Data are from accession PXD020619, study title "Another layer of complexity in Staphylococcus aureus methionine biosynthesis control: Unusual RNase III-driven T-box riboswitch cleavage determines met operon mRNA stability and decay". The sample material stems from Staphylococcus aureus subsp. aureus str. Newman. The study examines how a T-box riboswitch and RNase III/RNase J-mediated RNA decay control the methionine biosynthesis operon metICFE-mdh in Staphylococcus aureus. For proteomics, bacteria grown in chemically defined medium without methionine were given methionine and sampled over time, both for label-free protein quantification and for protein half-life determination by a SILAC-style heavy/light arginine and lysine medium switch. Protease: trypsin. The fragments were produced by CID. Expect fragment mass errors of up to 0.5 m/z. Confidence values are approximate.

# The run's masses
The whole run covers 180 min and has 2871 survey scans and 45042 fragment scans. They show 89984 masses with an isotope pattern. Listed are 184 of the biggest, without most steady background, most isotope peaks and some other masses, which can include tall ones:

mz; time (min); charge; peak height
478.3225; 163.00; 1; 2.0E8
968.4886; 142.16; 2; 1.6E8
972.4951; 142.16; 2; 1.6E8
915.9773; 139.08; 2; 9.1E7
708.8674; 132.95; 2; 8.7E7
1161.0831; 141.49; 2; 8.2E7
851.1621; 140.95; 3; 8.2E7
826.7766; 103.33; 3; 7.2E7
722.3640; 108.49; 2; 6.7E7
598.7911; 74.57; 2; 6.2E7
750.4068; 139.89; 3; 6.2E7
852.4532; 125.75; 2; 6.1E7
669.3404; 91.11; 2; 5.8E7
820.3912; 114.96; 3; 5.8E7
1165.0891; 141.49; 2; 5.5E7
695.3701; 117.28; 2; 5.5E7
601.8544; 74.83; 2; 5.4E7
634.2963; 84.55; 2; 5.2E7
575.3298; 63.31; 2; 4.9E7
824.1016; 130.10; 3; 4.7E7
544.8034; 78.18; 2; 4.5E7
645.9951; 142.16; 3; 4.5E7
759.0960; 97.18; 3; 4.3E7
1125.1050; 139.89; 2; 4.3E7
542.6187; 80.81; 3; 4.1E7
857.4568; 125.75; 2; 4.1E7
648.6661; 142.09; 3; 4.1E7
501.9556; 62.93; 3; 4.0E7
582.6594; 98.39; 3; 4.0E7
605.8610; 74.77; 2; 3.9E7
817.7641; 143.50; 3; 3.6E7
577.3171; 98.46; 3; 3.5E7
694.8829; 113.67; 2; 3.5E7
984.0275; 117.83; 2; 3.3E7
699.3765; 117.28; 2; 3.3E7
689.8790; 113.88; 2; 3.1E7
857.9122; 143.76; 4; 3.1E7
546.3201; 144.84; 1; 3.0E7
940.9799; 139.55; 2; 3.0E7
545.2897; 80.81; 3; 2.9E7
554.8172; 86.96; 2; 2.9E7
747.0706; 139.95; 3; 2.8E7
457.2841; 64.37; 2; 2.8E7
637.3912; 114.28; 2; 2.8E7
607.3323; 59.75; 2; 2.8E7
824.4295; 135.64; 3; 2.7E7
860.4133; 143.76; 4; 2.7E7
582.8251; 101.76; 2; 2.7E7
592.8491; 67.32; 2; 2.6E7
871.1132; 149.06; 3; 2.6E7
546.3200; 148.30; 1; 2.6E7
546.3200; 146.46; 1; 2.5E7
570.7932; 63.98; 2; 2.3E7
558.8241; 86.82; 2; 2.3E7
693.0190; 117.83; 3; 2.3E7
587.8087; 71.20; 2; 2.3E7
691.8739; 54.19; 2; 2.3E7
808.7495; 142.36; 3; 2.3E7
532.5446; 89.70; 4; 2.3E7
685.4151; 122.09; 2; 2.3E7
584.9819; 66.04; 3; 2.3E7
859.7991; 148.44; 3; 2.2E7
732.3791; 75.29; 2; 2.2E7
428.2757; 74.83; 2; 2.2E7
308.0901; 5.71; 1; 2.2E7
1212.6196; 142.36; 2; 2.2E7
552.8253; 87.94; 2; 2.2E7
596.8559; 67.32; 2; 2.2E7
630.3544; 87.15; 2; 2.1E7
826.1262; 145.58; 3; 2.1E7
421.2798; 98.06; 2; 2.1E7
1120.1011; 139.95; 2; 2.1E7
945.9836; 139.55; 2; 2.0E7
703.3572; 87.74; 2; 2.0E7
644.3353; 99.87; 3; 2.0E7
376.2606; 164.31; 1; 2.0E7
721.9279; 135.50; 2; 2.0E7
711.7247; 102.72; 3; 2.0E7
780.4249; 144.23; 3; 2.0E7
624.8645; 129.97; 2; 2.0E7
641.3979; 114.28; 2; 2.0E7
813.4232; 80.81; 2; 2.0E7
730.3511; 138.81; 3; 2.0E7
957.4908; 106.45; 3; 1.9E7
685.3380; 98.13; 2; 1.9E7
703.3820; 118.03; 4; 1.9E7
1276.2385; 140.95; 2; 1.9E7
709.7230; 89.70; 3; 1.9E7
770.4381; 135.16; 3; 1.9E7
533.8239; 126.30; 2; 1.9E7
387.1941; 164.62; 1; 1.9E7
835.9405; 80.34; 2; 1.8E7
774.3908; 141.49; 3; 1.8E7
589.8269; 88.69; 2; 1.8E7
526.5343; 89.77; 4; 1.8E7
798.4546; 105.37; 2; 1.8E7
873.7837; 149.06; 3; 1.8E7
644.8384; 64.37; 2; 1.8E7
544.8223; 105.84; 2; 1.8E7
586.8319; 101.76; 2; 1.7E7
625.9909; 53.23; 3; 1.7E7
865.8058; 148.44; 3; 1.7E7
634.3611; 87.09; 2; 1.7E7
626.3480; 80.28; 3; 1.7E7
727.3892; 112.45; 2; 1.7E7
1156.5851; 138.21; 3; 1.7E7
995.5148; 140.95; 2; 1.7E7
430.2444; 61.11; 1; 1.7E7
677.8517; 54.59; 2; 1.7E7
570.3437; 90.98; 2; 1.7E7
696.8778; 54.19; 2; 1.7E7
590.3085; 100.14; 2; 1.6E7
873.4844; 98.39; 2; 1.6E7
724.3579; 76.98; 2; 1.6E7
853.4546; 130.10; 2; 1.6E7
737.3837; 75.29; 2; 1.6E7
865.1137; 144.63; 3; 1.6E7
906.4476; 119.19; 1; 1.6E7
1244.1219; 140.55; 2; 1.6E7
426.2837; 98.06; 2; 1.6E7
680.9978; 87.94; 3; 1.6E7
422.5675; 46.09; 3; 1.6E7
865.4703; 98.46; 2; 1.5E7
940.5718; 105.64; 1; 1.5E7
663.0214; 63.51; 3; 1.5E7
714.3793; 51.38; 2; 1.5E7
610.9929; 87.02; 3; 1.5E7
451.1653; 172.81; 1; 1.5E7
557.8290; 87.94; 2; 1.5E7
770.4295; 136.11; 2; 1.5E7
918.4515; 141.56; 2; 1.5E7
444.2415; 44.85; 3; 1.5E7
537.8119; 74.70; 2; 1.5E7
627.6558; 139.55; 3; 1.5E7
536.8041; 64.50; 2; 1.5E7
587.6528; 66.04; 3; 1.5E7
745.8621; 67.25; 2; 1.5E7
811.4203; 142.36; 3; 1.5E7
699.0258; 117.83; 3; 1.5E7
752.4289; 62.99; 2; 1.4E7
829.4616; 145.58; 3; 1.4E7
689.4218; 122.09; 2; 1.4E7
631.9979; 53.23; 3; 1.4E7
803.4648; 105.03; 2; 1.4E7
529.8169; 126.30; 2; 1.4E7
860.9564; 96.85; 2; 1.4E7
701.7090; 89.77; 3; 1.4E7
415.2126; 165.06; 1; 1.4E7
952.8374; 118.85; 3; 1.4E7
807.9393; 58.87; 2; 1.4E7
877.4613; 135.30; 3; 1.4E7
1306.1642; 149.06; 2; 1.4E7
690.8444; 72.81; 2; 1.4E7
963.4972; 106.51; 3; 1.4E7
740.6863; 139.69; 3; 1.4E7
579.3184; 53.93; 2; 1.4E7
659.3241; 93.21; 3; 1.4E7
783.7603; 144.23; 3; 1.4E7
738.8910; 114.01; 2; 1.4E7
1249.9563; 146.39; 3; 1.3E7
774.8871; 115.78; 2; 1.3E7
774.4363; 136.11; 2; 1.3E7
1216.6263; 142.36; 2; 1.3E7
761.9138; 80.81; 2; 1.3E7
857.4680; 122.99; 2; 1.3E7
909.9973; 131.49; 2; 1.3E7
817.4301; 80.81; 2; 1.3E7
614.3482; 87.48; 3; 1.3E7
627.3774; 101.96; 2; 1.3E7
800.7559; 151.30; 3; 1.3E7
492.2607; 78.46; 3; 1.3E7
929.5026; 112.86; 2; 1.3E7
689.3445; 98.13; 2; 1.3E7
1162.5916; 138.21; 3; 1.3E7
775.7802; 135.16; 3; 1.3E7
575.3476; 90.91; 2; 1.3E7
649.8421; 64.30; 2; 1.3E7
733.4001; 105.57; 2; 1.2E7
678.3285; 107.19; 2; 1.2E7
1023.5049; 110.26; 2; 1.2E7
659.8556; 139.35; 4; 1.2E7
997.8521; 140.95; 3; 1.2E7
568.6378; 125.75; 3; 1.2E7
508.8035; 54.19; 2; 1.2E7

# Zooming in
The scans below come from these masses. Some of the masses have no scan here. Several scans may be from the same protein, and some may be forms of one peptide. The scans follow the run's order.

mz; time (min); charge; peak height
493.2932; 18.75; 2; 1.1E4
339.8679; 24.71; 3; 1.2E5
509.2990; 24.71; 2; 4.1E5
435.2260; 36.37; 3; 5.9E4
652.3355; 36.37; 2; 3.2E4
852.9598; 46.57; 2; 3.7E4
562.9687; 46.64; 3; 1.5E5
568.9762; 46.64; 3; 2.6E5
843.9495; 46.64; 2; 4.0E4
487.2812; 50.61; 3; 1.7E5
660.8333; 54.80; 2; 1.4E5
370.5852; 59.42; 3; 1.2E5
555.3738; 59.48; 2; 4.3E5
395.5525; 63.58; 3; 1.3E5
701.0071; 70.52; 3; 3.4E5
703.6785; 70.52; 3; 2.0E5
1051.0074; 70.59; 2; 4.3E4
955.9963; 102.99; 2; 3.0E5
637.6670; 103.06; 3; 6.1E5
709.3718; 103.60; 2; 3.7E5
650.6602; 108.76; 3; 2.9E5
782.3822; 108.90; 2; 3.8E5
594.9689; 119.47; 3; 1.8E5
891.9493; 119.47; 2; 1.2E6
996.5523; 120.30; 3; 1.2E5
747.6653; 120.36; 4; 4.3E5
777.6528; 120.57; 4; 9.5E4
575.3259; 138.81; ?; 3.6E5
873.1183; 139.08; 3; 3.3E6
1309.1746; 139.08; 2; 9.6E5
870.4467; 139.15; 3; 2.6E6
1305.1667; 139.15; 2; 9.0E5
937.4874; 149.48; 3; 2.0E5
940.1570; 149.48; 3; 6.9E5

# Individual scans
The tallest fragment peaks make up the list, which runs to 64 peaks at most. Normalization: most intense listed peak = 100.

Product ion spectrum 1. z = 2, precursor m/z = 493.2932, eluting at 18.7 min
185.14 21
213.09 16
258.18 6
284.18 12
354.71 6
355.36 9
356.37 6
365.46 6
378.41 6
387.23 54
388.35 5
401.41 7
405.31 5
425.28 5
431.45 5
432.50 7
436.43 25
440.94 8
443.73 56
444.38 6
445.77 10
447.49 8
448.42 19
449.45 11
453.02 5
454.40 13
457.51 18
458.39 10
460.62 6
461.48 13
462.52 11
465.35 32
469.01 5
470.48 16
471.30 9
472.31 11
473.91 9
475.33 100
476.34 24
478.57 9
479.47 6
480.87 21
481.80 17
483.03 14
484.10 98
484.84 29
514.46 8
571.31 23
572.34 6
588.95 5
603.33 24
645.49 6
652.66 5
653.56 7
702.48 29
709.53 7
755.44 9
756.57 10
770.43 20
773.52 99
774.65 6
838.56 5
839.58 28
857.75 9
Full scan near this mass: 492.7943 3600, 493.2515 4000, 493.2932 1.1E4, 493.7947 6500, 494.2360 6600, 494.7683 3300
Rank 1: VLAVNRGEK
Probability: 98%
From: S1 RNA binding domain protein (NWMN_1969, A0A0H3KHW5)
Annotation:
y7 773.52
parent-H2O++ 484.10
y8++ 443.73
y7++ 387.23
y6 702.48
b8 839.58
y5 603.33
a2 185.14
b2 213.09
b3 284.18
y4-NH3 472.31
y7-H2O 755.44
b6 653.56
y2-H2O 258.18
y7 isotope 774.65

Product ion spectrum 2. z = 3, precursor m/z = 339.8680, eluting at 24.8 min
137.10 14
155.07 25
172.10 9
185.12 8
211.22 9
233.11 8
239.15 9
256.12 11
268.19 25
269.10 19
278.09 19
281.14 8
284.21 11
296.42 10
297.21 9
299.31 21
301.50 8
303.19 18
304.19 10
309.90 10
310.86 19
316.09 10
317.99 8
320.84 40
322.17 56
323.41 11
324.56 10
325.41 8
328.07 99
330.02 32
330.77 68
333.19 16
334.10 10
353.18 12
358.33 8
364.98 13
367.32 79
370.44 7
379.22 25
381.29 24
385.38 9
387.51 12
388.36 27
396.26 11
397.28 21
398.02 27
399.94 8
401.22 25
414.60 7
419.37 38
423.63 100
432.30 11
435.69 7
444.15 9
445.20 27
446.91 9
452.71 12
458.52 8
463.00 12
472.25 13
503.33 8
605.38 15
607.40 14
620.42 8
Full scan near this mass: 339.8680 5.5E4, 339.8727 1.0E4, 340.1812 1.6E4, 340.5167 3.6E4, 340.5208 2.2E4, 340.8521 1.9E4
Rank 1: GNAK[+8.0142]EELLK[+8.0142]
Probability: 99%
From: Universal stress protein family protein (NWMN_1600, A0A0H3K8R0)
Annotation:
y7++ 423.63
y6++ 388.36
y2 268.19
y1 155.07
b4 379.22
y3 381.29
y1-H2O 137.10
b8++ 432.30
b2 172.10

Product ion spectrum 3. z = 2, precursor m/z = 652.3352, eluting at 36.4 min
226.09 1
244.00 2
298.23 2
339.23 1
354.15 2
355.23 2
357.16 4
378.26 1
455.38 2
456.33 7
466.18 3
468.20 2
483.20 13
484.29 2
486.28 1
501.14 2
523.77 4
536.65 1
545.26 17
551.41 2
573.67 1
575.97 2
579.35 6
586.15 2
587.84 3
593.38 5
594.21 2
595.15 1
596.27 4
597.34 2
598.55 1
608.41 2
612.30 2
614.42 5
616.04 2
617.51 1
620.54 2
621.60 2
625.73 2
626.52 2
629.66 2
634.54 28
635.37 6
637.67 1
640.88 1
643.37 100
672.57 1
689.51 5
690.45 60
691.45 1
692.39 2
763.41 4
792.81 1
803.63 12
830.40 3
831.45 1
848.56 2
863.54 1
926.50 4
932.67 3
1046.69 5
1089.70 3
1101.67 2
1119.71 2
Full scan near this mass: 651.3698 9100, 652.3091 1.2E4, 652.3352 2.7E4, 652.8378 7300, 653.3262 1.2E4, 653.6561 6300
Rank 1: EQNELPHGTIR[+10.0083]
Probability: 99%
From: Probable succinyl-diaminopimelate desuccinylase (NWMN_1929, A0A0H3K9H0)
Annotation:
parent-H2O++ 643.37
y6 690.45
b4-H2O 483.20
y7 803.63
y4 456.33
y9 1046.69
y5 593.38
b5 614.42
b7-H2O 830.40
y8 932.67
y10++ 587.84
b3-H2O 354.15
y5 isotope 594.21
y6 isotope 691.45

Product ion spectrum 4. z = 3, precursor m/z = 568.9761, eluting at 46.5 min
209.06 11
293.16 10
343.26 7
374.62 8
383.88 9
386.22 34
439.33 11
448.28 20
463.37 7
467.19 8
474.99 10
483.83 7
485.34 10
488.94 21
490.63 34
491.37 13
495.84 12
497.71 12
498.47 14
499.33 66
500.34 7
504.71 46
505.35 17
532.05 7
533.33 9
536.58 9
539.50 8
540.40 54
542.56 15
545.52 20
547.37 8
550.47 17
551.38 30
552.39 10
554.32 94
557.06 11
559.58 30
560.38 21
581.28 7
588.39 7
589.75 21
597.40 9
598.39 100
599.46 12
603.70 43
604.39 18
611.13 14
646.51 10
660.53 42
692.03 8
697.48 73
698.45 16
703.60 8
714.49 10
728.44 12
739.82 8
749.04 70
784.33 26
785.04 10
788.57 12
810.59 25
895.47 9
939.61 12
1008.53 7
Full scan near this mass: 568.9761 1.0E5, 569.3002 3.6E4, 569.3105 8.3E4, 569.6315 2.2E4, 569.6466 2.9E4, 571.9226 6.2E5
Rank 1: HANSGK[+8.0142]YEIVVLSNR[+10.0083]
Probability: 99%
From: Universal stress protein family protein (NWMN_1600, A0A0H3K8R0)
Annotation:
y5 598.39
b10++ 554.32
y6 697.48
y13++ 749.04
y4 499.33
b9++ 504.71
b11++ 603.70
b12++ 660.53
y3 386.22
y14++ 784.33
y7 810.59
b8++ 448.28
b10-H2O++ 545.52
y6 isotope 698.45
y8 939.61
y5 isotope 599.46
b9-H2O++ 495.84
b2 209.06
b8-H2O++ or a5 439.33
b7++ 383.88
b8 895.47
b5 467.19
y12++ 692.03
y5-NH3 581.28
y4 isotope 500.34
b9 1008.53

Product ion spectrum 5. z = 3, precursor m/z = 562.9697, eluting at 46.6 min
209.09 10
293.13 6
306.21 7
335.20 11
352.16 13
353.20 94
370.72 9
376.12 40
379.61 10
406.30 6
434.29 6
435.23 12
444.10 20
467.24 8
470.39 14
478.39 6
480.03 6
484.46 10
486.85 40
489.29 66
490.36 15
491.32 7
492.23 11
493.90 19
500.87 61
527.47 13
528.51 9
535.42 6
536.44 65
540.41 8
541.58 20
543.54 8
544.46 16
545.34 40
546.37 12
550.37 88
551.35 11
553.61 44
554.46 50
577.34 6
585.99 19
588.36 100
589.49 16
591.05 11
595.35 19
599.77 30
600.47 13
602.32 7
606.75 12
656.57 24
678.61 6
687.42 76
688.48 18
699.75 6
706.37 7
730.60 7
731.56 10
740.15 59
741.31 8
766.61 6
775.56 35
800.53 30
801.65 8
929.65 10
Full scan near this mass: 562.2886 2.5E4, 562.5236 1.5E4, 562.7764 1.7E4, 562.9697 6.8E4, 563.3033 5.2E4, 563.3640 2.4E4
Relative to scan 4, this peptide measures about 18.02 Da lighter. Recurring here: scan 4's b2 and b5. Shifted by that mass, divided by the ion's charge: scan 4's y13++ to 740.15, y14++ to 775.56.
Rank 1: HANSGKYEIVVLSNR
Probability: 99%
From: Universal stress protein family protein (NWMN_1600, A0A0H3K8R0)
Annotation:
y5 588.36
b10++ 550.37
y6 687.42
y4 489.29
b9++ 500.87
y13++ 740.15
y3 376.12
y14++ 775.56
b11++ 599.77
y7 800.53
b12++ 656.57
b8++ 444.10
y13+++ 493.90
b6 595.35
y6 isotope 688.48
y5 isotope 589.49
y4 isotope 490.36
b8-H2O++ 435.23
b11-H2O++ 591.05
b2 209.09
b7++ 379.61
y8 929.65
b7-H2O++ 370.72
y7 isotope 801.65
b5 467.24
b3-NH3 306.21
b6-H2O 577.34
b13++ 699.75
y14-H2O++ 766.61

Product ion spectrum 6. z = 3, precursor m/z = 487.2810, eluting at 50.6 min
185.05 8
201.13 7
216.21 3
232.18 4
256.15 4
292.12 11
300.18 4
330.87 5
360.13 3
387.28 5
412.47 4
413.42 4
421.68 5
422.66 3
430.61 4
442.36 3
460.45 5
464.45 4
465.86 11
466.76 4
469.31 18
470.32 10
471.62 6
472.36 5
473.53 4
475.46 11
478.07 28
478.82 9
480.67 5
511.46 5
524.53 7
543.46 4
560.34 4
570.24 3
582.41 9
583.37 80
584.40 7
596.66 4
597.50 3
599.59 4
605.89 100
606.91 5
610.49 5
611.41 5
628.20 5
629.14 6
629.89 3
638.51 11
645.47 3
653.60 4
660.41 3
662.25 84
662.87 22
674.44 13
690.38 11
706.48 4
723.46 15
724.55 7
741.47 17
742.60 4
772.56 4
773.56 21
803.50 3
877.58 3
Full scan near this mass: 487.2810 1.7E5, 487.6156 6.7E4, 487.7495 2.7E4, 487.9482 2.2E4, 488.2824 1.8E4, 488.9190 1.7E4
Rank 1: K[+8.0142]IYTNLK[+8.0142]PWDR[+10.0083]
Probability: 99%
From: Acetyl-coenzyme A carboxylase carboxyl transferase subunit alpha (accA, A6QHN4)
Annotation:
y9++ 605.89
y10++ 662.25
y4 583.37
y3-NH3 469.31
b6 741.47
b6-H2O 723.46
b10++ 638.51
y4++ 292.12
y1 185.05
y4 isotope 584.40
b6-H2O isotope 724.55
b6 isotope 742.60
y2 300.18
b3 413.42
b2-H2O 232.18
b7 877.58

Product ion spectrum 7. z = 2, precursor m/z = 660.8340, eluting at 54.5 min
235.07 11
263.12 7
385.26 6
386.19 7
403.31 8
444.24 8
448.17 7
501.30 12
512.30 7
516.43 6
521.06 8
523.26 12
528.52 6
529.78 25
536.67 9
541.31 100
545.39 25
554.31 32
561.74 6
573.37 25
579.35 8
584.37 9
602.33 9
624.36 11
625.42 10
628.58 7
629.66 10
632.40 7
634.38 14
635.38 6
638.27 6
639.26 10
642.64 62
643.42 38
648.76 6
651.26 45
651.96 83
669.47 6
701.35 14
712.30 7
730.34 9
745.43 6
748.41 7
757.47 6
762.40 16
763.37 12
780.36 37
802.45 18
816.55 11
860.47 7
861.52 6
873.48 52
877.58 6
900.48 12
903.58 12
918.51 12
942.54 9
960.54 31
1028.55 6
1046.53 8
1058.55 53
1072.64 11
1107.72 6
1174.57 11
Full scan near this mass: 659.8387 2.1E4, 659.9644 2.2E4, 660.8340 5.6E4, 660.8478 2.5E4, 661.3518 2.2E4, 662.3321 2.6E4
Rank 1: YVGQGFQPPAEK
Probability: 99%
From: Uncharacterized protein (NWMN_1398, A0A0H3KCU1)
Annotation:
y5 541.31
parent-H2O++ 651.96
y10 1058.55
y8 873.48
b7 780.36
y10++ 529.78
b7-H2O 762.40
b6-H2O 634.38
y5-H2O 523.26
y9++ 501.30
y7 816.55
a2 235.07
b11 1174.57
a6 624.36
y4 444.24
y11++ 579.35
b8-NH3 860.47
b4 448.17
b2 263.12
y6 669.47
b10-NH3 1028.55
b8 877.58

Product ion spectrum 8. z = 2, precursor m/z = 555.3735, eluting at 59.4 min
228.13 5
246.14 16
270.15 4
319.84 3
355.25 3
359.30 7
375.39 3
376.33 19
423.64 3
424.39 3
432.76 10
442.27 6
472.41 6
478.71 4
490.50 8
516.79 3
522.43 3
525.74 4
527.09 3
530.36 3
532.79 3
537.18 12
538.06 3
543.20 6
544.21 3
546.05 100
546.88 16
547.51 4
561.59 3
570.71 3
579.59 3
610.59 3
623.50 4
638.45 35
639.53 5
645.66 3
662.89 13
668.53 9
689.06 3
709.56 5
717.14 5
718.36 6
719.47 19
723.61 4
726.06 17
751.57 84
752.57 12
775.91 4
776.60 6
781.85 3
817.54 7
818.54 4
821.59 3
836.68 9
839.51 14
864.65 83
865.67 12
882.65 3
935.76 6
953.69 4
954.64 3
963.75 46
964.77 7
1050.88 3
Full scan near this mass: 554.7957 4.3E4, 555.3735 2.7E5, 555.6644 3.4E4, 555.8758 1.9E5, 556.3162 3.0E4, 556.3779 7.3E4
Rank 1: RATIPVLIVK
Probability: 99%
From: Universal stress protein family protein (NWMN_1600, A0A0H3K8R0)
Annotation:
parent-H2O++ 546.05
b7 751.57
b8 864.65
b9 963.75
b6 638.45
b7++ 376.33
y2 246.14
b7 isotope 752.57
b8++ or y8-H2O++ 432.76
y6 668.53
a8 836.68
b9 isotope 964.77
y3 359.30
b4 442.27
y4 472.41
b6 isotope 639.53
y9 953.69
y8 882.65
b5-NH3 522.43
b4-H2O 424.39
y9 isotope 954.64

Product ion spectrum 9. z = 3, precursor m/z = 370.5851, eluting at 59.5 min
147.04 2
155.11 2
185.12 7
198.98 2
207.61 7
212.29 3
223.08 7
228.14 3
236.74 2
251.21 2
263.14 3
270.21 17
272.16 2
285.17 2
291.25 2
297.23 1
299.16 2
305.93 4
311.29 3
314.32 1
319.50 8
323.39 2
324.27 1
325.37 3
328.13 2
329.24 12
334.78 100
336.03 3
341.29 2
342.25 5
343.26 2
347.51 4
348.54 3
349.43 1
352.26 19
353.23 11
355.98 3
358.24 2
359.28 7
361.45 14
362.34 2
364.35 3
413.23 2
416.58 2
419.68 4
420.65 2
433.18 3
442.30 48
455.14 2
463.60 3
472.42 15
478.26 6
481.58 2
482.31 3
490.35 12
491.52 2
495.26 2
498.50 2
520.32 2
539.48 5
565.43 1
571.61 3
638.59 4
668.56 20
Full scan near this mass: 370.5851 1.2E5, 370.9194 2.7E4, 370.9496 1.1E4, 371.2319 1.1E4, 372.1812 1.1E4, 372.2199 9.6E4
The same neutral mass as scan 8, at another charge and at about the same time. The peaks in common include scan 8's b4, b6, y3, y4 and y6.
Rank 1: RATIPVLIVK
Probability: 99%
From: Universal stress protein family protein (NWMN_1600, A0A0H3K8R0)
Annotation:
y6++ 334.78
b4 442.30
y6 668.56
b5++ 270.21
y4 472.42
b3 329.24
y3 359.28
b5 539.48
b6 638.59
b2 228.14
y3-H2O 341.29

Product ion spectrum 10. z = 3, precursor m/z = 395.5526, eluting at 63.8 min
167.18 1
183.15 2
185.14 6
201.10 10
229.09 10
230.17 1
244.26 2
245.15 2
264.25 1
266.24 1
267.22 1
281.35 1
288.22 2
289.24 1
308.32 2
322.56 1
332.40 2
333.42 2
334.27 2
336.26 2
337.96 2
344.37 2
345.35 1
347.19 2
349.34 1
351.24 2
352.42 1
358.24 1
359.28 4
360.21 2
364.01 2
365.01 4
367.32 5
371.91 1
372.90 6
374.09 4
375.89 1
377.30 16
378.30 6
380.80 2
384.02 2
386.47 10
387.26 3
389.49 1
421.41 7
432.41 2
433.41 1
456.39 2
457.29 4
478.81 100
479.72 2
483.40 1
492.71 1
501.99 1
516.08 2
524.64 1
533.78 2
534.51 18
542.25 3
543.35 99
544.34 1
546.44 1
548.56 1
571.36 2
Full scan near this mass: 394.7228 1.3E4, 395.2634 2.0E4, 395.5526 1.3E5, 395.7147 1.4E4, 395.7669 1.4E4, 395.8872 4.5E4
Rank 1: VEDLYR[+10.0083]PFK[+8.0142]
Probability: 95%
From: S1 RNA binding domain protein (NWMN_1969, A0A0H3KHW5)
Annotation:
y7++ 478.81
y8++ 543.35
y8-H2O++ 534.51
a2 201.10
b2 or b4++ 229.09
y6++ 421.41
b4 457.29
y5++ 365.01

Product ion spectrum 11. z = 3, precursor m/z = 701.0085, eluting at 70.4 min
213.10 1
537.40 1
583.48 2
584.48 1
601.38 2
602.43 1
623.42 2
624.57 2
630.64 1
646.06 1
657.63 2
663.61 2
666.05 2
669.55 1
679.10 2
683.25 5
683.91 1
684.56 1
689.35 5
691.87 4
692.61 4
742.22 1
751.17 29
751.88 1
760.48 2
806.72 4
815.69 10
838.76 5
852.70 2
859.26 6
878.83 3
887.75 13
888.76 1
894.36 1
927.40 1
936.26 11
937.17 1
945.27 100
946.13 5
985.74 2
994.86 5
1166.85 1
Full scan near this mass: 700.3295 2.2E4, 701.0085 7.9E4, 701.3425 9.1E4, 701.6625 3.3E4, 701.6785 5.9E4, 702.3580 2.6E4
Rank 1: IVDGSEPLDNTSIHPESYK
Probability: 99%
From: S1 RNA binding domain protein (NWMN_1969, A0A0H3KHW5)
Annotation:
y17++ 945.27
y13++ 751.17
y16++ or b17-H2O++ 887.75
y17-H2O++ 936.26
y14++ 815.69
y15++ 859.26
y18++ 994.86
y14-H2O++ 806.72
y5 623.42
y18+++ 663.61
b6-H2O 583.48
b6 601.38
b6 isotope 602.43
b6-H2O isotope 584.48

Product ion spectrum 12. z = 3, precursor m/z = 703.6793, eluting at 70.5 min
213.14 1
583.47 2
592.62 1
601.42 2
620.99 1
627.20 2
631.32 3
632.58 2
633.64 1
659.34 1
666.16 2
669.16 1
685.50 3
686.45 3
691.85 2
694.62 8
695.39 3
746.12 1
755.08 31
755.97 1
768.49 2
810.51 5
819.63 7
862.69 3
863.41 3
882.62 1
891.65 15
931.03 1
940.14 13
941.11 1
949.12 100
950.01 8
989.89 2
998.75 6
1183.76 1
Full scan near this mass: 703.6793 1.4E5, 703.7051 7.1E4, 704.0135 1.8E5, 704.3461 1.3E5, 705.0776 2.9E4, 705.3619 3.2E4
Relative to scan 11, this peptide measures about 8.01 Da heavier. The peaks in common include that scan's b6. Moved by the same mass, divided by the ion's charge: scan 11's y5 to 631.32, y13++ to 755.08, y14++ to 819.63, y17++ to 949.12, y18++ to 998.75.
Rank 1: IVDGSEPLDNTSIHPESYK[+8.0142]
Probability: 99%
From: S1 RNA binding domain protein (NWMN_1969, A0A0H3KHW5)
Annotation:
y17++ 949.12
y13++ 755.08
y16++ 891.65
y17-H2O++ 940.14
y14++ 819.63
y18++ 998.75
y14-H2O++ 810.51
y5 631.32
b6 601.42

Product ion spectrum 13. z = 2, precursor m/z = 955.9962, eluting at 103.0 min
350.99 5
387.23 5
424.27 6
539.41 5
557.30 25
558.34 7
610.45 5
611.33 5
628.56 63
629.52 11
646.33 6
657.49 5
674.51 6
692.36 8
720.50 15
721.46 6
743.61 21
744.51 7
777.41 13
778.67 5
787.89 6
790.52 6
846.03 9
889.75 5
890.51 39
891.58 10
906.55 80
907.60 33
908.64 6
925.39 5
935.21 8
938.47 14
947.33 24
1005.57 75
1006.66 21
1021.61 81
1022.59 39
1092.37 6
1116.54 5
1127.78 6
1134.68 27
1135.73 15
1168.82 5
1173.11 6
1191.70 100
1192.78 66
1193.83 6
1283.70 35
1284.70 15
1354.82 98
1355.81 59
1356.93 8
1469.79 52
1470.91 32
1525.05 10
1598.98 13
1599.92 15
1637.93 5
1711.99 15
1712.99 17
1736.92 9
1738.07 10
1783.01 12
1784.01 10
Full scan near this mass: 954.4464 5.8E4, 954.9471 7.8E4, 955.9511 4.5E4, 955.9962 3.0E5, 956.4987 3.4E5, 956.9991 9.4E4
Rank 1: KALEDYGIDYDQIIVR
Probability: 99%
From: Universal stress protein family protein (NWMN_1600, A0A0H3K8R0)
Annotation:
y10 1191.70
y11 1354.82
y8 1021.61
y7 906.55
b9 1005.57
y10 isotope 1192.78
y5 628.56
y11 isotope 1355.81
y12 1469.79
y8 isotope 1022.59
b8 890.51
b11 1283.70
y7 isotope 907.60
y12 isotope 1470.91
y9 1134.68
b5 557.30
parent-H2O++ 947.33
y6 743.61
b9 isotope 1006.66
y14 isotope 1712.99
y9 isotope 1135.73
y13 isotope 1599.92
b11 isotope 1284.70
y14 1711.99
b6 720.50
y13 1598.98
b7 777.41
y15 1783.01
y5 isotope 629.52
y15 isotope 1784.01
b8 isotope 891.58
b15 isotope 1738.07
b15 1736.92
a6 692.36
b5 isotope 558.34
y6 isotope 744.51
b6 isotope 721.46
b4-H2O 424.27
b14 1637.93
y5-H2O 610.45
y3 387.23
b10 1168.82
b5-H2O 539.41
y9-H2O 1116.54

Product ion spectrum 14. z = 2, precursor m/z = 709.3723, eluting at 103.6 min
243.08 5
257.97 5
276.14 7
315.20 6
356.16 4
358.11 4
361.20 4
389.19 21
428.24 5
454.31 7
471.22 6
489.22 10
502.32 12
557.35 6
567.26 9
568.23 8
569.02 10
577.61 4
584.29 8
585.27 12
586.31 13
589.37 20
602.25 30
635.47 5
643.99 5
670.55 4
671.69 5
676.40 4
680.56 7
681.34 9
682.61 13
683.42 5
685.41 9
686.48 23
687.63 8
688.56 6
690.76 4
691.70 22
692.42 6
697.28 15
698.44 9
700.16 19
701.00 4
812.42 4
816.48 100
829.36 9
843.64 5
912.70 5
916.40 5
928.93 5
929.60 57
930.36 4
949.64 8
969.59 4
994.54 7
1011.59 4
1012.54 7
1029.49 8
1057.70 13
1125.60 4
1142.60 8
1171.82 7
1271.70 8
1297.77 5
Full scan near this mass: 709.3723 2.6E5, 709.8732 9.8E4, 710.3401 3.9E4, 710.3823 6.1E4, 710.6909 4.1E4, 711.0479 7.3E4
Rank 1: MDNQLINSIIEK
Probability: 99%
From: S1 RNA binding domain protein (NWMN_1969, A0A0H3KHW5)
Annotation:
y7 816.48
y8 929.60
b5 602.25
y3 389.19
y5 589.37
parent-H2O++ 700.16
b6-H2O 697.28
y9 1057.70
y10++ 586.31
y4 502.32
b5-NH3 585.27
b4 489.22
y6-H2O 685.41
b7 829.36
b10 1142.60
b9 1029.49
b11 1271.70
b5-H2O 584.29
b9-NH3 1012.54
y2 276.14
b4-H2O 471.22
y11++ 643.99
b8 916.40
b9-H2O 1011.59
b3 361.20
b10-NH3 1125.60
b7-NH3 812.42

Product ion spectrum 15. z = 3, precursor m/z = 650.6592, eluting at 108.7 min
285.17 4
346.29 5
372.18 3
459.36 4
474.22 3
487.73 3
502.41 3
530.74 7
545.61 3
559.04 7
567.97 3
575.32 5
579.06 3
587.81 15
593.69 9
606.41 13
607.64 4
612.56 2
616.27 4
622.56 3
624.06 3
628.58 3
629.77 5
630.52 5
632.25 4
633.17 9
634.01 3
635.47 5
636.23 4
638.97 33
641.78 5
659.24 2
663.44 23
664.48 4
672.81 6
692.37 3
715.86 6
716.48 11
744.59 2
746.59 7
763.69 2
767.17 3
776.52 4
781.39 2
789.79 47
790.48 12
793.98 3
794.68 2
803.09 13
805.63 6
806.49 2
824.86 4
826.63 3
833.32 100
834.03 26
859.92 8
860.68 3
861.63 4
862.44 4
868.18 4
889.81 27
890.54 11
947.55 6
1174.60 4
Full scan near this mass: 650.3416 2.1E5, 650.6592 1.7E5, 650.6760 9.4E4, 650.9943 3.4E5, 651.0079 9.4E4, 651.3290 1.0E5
Rank 1: NFRDDPAMIGGIGFLNGR
Probability: 99%
From: Acetyl-coenzyme A carboxylase carboxyl transferase subunit alpha (accA, A6QHN4)
Annotation:
y8 833.32
y6 663.44
b11++ 587.81
b15++ 803.09
y5 606.41
y9 890.54
b14++ 746.59
b8 947.55
y3 346.29
y4 459.36
y6 isotope 664.48
y7 776.52
b11 1174.60
b8++ 474.22
y11++ 567.97
y10++ 502.41

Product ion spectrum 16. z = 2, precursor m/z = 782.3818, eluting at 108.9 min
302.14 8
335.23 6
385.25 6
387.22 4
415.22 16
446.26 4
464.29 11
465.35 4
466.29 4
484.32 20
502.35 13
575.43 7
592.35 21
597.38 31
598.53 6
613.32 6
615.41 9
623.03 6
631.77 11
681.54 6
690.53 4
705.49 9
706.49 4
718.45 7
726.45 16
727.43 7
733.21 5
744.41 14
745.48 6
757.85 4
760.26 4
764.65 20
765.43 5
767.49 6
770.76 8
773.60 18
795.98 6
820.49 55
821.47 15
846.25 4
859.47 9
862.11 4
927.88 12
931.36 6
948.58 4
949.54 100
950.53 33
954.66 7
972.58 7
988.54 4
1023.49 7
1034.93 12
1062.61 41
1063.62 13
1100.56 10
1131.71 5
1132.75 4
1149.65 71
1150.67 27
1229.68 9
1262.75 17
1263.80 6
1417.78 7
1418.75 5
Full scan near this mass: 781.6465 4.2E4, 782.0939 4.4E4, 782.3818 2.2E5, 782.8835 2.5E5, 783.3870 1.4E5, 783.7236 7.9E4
Rank 1: SDVLSIEDLQEGMK
Probability: 99%
From: S1 RNA binding domain protein (NWMN_1969, A0A0H3KHW5)
Annotation:
y8 949.54
y10 1149.65
y7 820.49
y9 1062.61
y8 isotope 950.53
b6-H2O 597.38
y10 isotope 1150.67
y5 592.35
b5-H2O 484.32
parent-H2O++ 773.60
y11 1262.75
b7-H2O 726.45
b4 415.22
y7 isotope 821.47
b7 744.41
y9 isotope 1063.62
b5 502.35
y11++ 631.77
y4 464.29
b10 1100.56
b6 615.41
b11 1229.68
b8 859.47
y6 705.49
b3 302.14
b9-H2O 954.66
b9 972.58
b13 1417.78
b7-H2O isotope 727.43
y3 335.23
b7 isotope 745.48
y11 isotope 1263.80
y12++ 681.54
b6-H2O isotope 598.53
y10-H2O 1131.71
b13 isotope 1418.75
y6 isotope 706.49
a4 387.22
y10-H2O isotope 1132.75
y4-H2O 446.26
y4 isotope 465.35

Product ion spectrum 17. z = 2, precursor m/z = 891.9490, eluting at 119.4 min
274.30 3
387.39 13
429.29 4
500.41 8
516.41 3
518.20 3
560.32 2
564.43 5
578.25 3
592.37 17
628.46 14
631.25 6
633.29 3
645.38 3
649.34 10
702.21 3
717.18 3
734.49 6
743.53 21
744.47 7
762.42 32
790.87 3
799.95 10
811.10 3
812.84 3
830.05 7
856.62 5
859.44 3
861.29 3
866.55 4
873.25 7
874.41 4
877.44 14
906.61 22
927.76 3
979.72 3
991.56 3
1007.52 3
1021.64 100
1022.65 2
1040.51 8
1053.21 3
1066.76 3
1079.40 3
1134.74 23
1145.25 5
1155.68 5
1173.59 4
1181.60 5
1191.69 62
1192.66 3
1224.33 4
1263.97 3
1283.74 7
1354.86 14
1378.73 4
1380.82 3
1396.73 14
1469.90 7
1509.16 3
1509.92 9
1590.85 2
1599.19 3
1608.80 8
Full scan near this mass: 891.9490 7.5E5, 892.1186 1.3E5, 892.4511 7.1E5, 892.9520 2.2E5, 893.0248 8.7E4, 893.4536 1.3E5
Against scan 13, the neutral mass is about 128.09 Da lighter. Shared peaks include that scan's y5, y6, y7, y8, y9, y10, y11 and y12. Moved by the same mass: scan 13's b5 to 429.29 (b4 here), b6 to 592.37 (b5 here), b7 to 649.34 (b6 here), b8 to 762.42 (b7 here), b9 to 877.44 (b8 here).
Rank 1: ALEDYGIDYDQIIVR
Probability: 99%
From: Universal stress protein family protein (NWMN_1600, A0A0H3K8R0)
Annotation:
y8 1021.64
y10 1191.69
b7 762.42
y9 1134.74
y7 906.61
y6 743.53
b5 592.37
b12 1396.73
b8 877.44
y5 628.46
y11 1354.86
y3 387.39
y13++ 799.95
b6 649.34
b13 1509.92
y4 500.41
b14 1608.80
b9 1040.51
b11 1283.74
y12 1469.90
a7 734.49
y14++ 856.62
b10 1155.68
a5 564.43
b4 429.29
b12-H2O 1378.73
b8-H2O 859.44
y2 274.30
y10 isotope 1192.66
b14-H2O 1590.85

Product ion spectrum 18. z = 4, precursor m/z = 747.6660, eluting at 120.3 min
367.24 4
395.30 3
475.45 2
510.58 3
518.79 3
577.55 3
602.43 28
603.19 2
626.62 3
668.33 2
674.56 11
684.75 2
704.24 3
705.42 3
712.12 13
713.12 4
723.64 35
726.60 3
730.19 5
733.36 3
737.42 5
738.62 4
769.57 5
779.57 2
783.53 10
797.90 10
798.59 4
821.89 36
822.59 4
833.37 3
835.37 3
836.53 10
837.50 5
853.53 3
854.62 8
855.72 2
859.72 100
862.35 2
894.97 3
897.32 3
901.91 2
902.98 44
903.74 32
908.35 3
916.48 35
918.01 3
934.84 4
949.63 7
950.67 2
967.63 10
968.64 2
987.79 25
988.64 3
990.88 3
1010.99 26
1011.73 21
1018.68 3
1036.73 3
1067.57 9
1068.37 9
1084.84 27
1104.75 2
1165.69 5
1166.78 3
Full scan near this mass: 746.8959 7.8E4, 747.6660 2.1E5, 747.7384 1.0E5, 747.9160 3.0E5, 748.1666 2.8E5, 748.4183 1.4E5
Rank 1: QLGIIDDVISEPLGGAHK[+8.0142]DIEQQALAIK[+8.0142]
Probability: 99%
From: Acetyl-coenzyme A carboxylase carboxyl transferase subunit alpha (accA, A6QHN4)
Annotation:
y24+++ 859.72
y17++ 902.98
y23+++ 821.89
y26+++ 916.48
y17+++ 602.43
y19++ 1010.99
y20+++ 712.12
y19+++ 674.56
y15++ 797.90
y22+++ 783.53
b9 or y18++ 967.63
b8-H2O 836.53
y20++ 1067.57
y16++ or b8 854.62
b9-H2O 949.63
y14++ 769.57
b9-H2O isotope 950.67
y7 779.57

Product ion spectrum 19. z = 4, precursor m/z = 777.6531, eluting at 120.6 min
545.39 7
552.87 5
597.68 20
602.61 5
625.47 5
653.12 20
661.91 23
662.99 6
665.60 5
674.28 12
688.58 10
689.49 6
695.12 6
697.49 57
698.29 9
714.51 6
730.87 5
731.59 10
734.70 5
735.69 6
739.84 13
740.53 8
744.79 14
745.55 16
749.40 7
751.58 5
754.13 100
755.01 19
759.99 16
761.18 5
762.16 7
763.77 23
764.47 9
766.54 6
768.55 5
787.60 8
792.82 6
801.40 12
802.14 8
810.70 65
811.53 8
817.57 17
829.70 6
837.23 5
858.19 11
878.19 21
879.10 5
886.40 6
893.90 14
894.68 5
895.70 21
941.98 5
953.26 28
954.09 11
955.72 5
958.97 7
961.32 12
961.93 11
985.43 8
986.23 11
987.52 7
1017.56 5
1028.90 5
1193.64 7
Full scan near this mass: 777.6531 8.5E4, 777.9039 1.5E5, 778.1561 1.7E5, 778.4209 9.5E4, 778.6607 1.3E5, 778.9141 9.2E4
Rank 1: LLADKGYLDDVDGLIIAEPTGSGIYYAHK
Probability: 99%
From: Probable succinyl-diaminopimelate desuccinylase (NWMN_1929, A0A0H3K9H0)
Annotation:
y14++ 754.13
y15++ 810.70
y13++ 697.49
y18++ 953.26
y12++ 661.91
y17++ 895.70
y17+++ or y11++ 597.68
b14++ or y14-H2O++ 744.79
b15++ or y15-H2O++ 801.40
y27+++ 961.32
b16++ or y16-H2O++ 858.19
b13++ 688.58
y11 1193.64

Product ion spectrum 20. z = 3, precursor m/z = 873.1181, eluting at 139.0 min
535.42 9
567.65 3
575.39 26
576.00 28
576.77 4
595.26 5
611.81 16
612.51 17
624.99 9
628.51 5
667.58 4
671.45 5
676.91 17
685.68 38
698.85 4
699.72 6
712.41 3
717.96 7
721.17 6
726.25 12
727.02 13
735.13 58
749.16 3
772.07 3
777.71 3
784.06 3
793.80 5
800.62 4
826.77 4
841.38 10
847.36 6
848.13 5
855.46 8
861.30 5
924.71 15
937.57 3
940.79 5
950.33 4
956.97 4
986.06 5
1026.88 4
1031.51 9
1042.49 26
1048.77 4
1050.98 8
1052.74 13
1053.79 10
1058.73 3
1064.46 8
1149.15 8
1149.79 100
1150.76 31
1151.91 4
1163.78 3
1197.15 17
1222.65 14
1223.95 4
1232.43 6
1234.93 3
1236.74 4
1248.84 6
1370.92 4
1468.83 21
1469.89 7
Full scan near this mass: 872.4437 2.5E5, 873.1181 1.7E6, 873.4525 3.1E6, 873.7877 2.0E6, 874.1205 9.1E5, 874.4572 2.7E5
Rank 1: HDVNEDNIDVAFVPGAFEIPLVAK[+8.0142]
Probability: 90%
From: 6,7-dimethyl-8-ribityllumazine synthase (ribH, A6QHU9)
Annotation:
y11 1149.79
b13++ 735.13
b12++ 685.68
y11 isotope 1150.76
y11++ 575.39
b19++ 1042.49
b13 1468.83
b11++ 611.81
y8 924.71
b11 1222.65
y10 1052.74
y10 isotope 1053.79
y16++ 841.38
y5 535.42
y12++ 624.99
b13 isotope 1469.89
y12 1248.84
b5 595.26
y7 777.71
b8 937.57

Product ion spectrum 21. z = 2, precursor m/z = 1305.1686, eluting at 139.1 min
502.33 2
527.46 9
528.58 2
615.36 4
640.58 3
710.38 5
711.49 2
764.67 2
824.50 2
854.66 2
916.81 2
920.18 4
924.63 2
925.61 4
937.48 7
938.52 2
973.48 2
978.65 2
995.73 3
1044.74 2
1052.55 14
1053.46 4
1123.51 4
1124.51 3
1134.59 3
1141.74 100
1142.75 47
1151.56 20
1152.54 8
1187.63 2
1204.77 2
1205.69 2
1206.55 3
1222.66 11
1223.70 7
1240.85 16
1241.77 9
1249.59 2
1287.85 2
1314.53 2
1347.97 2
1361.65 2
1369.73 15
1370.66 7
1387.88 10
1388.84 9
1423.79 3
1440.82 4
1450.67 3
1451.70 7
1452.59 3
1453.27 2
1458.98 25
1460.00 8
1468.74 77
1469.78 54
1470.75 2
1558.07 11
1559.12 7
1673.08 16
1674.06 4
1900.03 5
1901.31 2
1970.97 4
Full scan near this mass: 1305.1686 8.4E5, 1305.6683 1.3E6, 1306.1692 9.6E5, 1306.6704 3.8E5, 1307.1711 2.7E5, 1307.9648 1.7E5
Compared with scan 20, the neutral mass is about 8.01 Da lighter. Shared peaks include that scan's b8, b11 and b13. Moved by the same mass: scan 20's y5 to 527.46, y10 to 1044.74, y11 to 1141.74, y12 to 1240.85.
Rank 1: HDVNEDNIDVAFVPGAFEIPLVAK
Probability: 99%
From: 6,7-dimethyl-8-ribityllumazine synthase (ribH, A6QHU9)
Annotation:
y11 1141.74
b13 1468.74
b13 isotope 1469.78
y11 isotope 1142.75
y14 1458.98
b10 1151.56
y12 1240.85
y16 1673.08
b12 1369.73
b9 1052.55
b11 1222.66
y15 1558.07
y13 1387.88
y13 isotope 1388.84
y5 527.46
y12 isotope 1241.77
b10 isotope 1152.54
y14 isotope 1460.00
b11 isotope 1223.70
b8 937.48
b13-NH3 1451.70
b12 isotope 1370.66
y15 isotope 1559.12
b6 710.38
y18 1900.03
a10 1123.51
b9 isotope 1053.46
y16 isotope 1674.06
b13-NH3 isotope 1452.59
b10-NH3 1134.59
b13-H2O 1450.67
y6 640.58
b6 isotope 711.49
b11-H2O 1204.77
y5 isotope 528.58
b8 isotope 938.52
y10 1044.74
b7 824.50

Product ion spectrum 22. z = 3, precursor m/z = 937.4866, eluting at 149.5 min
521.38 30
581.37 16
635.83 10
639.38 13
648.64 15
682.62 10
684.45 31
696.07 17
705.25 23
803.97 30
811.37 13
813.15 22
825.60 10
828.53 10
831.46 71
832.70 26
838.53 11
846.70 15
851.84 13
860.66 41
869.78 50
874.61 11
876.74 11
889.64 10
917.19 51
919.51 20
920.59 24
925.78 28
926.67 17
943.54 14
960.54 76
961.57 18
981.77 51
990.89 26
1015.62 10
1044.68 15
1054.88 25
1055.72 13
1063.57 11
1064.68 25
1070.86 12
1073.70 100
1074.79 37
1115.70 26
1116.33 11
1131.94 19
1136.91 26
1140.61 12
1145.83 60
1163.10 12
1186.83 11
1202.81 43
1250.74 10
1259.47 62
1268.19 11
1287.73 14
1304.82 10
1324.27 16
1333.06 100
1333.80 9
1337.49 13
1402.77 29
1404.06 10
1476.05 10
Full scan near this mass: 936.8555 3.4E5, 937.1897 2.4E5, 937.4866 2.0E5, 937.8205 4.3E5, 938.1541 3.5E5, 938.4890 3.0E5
Rank 1: AVHSSVPFIGDNAIDTLLEFYNLFK
Probability: 99%
From: Probable succinyl-diaminopimelate desuccinylase (NWMN_1929, A0A0H3K9H0)
Annotation:
b24++ 1333.06
y8 1073.70
y7 960.54
y6 831.46
b23++ 1259.47
b21++ 1145.83
b18-H2O++ 917.19
b19-H2O++ 981.77
b17++ 869.78
b22++ 1202.81
b17-H2O++ 860.66
y8 isotope 1074.79
y5 684.45
y4 521.38
b16-H2O++ 803.97
y11 1402.77
y19++ 1115.70
b19++ 990.89
b9-H2O 920.59
b14++ 705.25
b16++ 813.15
y7 isotope 961.57
b14-H2O++ 696.07
b6 581.37
b13++ 648.64
y10 1287.73
y7-NH3 943.54
b13-H2O++ 639.38
y9 1186.83
b8 825.60

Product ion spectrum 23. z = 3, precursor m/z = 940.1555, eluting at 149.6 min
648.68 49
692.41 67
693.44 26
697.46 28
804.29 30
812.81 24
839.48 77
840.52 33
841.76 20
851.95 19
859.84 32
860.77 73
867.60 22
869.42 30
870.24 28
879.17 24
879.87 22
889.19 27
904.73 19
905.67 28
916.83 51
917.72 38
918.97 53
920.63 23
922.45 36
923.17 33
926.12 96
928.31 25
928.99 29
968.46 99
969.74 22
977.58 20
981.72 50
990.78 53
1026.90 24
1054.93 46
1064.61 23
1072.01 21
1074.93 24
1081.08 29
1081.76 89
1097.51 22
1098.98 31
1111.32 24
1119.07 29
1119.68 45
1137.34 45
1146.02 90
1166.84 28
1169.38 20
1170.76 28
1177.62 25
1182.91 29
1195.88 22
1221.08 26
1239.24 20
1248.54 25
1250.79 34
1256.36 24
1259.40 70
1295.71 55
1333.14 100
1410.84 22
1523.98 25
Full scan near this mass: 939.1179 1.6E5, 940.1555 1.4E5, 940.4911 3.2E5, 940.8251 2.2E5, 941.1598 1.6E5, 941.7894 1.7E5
Compared with scan 22, the neutral mass is about 8.01 Da heavier. The peaks in common include that scan's b16++, b17++, b19++, b21++, b23++ and b24++. Moved by the same mass: scan 22's y5 to 692.41, y6 to 839.48, y7 to 968.46, y8 to 1081.76, y10 to 1295.71.
Rank 1: AVHSSVPFIGDNAIDTLLEFYNLFK[+8.0142]
Probability: 99%
From: Probable succinyl-diaminopimelate desuccinylase (NWMN_1929, A0A0H3K9H0)
Annotation:
b24++ 1333.14
y7 968.46
b18++ 926.12
b21++ 1146.02
y8 1081.76
y6 839.48
b23++ 1259.40
y5 692.41
y10 1295.71
b19++ 990.78
y24+++ 916.83
y19++ 1119.68
y6 isotope 840.52
b17++ 869.42
y5 isotope 693.44
y9-NH3 1177.62
y12 1523.98
b16++ 812.81
y22++ 1256.36
y11 1410.84
b10-H2O 977.58
y20++ 1169.38

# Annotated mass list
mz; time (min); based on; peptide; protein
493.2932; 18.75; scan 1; VLAVNRGEK; S1 RNA binding domain protein (A0A0H3KHW5)
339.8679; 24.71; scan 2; GNAK[+8.0142]EELLK[+8.0142]; Universal stress protein family protein (A0A0H3K8R0)
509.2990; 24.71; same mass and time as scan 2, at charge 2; GNAK[+8.0142]EELLK[+8.0142]; Universal stress protein family protein (A0A0H3K8R0)
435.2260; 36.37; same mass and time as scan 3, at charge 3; EQNELPHGTIR[+10.0083]; Probable succinyl-diaminopimelate desuccinylase (A0A0H3K9H0)
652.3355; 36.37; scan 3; EQNELPHGTIR[+10.0083]; Probable succinyl-diaminopimelate desuccinylase (A0A0H3K9H0)
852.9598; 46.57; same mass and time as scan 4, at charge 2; HANSGK[+8.0142]YEIVVLSNR[+10.0083]; Universal stress protein family protein (A0A0H3K8R0)
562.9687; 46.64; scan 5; HANSGKYEIVVLSNR; Universal stress protein family protein (A0A0H3K8R0)
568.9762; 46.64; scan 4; HANSGK[+8.0142]YEIVVLSNR[+10.0083]; Universal stress protein family protein (A0A0H3K8R0)
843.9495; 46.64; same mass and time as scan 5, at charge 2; HANSGKYEIVVLSNR; Universal stress protein family protein (A0A0H3K8R0)
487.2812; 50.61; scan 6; K[+8.0142]IYTNLK[+8.0142]PWDR[+10.0083]; accA
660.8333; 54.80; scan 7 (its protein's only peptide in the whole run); YVGQGFQPPAEK; Uncharacterized protein (A0A0H3KCU1) (rests on one peptide)
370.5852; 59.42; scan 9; RATIPVLIVK; Universal stress protein family protein (A0A0H3K8R0)
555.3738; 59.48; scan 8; RATIPVLIVK; Universal stress protein family protein (A0A0H3K8R0)
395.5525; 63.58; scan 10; VEDLYR[+10.0083]PFK[+8.0142]; S1 RNA binding domain protein (A0A0H3KHW5)
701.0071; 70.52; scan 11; IVDGSEPLDNTSIHPESYK; S1 RNA binding domain protein (A0A0H3KHW5)
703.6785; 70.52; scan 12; IVDGSEPLDNTSIHPESYK[+8.0142]; S1 RNA binding domain protein (A0A0H3KHW5)
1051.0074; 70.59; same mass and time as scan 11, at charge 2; IVDGSEPLDNTSIHPESYK; S1 RNA binding domain protein (A0A0H3KHW5)
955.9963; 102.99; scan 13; KALEDYGIDYDQIIVR; Universal stress protein family protein (A0A0H3K8R0)
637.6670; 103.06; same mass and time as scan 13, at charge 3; KALEDYGIDYDQIIVR; Universal stress protein family protein (A0A0H3K8R0)
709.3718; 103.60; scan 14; MDNQLINSIIEK; S1 RNA binding domain protein (A0A0H3KHW5)
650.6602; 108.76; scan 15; NFRDDPAMIGGIGFLNGR; accA
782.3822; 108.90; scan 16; SDVLSIEDLQEGMK; S1 RNA binding domain protein (A0A0H3KHW5)
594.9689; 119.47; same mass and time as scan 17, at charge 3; ALEDYGIDYDQIIVR; Universal stress protein family protein (A0A0H3K8R0)
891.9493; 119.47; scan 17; ALEDYGIDYDQIIVR; Universal stress protein family protein (A0A0H3K8R0)
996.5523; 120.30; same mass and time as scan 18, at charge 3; QLGIIDDVISEPLGGAHK[+8.0142]DIEQQALAIK[+8.0142]; accA
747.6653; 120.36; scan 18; QLGIIDDVISEPLGGAHK[+8.0142]DIEQQALAIK[+8.0142]; accA
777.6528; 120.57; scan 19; LLADKGYLDDVDGLIIAEPTGSGIYYAHK; Probable succinyl-diaminopimelate desuccinylase (A0A0H3K9H0)
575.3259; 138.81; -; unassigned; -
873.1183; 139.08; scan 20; HDVNEDNIDVAFVPGAFEIPLVAK[+8.0142]; ribH
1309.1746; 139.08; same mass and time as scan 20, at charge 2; HDVNEDNIDVAFVPGAFEIPLVAK[+8.0142]; ribH
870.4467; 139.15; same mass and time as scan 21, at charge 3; HDVNEDNIDVAFVPGAFEIPLVAK; ribH
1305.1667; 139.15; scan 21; HDVNEDNIDVAFVPGAFEIPLVAK; ribH
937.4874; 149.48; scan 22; AVHSSVPFIGDNAIDTLLEFYNLFK; Probable succinyl-diaminopimelate desuccinylase (A0A0H3K9H0)
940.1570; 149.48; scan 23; AVHSSVPFIGDNAIDTLLEFYNLFK[+8.0142]; Probable succinyl-diaminopimelate desuccinylase (A0A0H3K9H0)

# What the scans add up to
- Scans 1, 10, 11, 12, 14 and 16: 5 peptides of S1 RNA binding domain protein (NWMN_1969, A0A0H3KHW5). These scans cover residues 1-12, 99-107, 221-229, 545-563 and 632-645 of its 716 residues.
- Scans 2, 4, 5, 8, 9, 13 and 17: 5 peptides of Universal stress protein family protein (NWMN_1600, A0A0H3K8R0). These scans cover residues 69-108 and 128-137 of its 137 residues.
- Scans 3, 19, 22 and 23: 3 peptides of Probable succinyl-diaminopimelate desuccinylase (NWMN_1929, A0A0H3K9H0). These scans cover residues 143-153, 169-197 and 210-234 of its 428 residues.
- Scans 6, 15 and 18: 3 peptides of Acetyl-coenzyme A carboxylase carboxyl transferase subunit alpha (accA, A6QHN4). These scans cover residues 46-56, 87-104 and 253-280 of its 314 residues.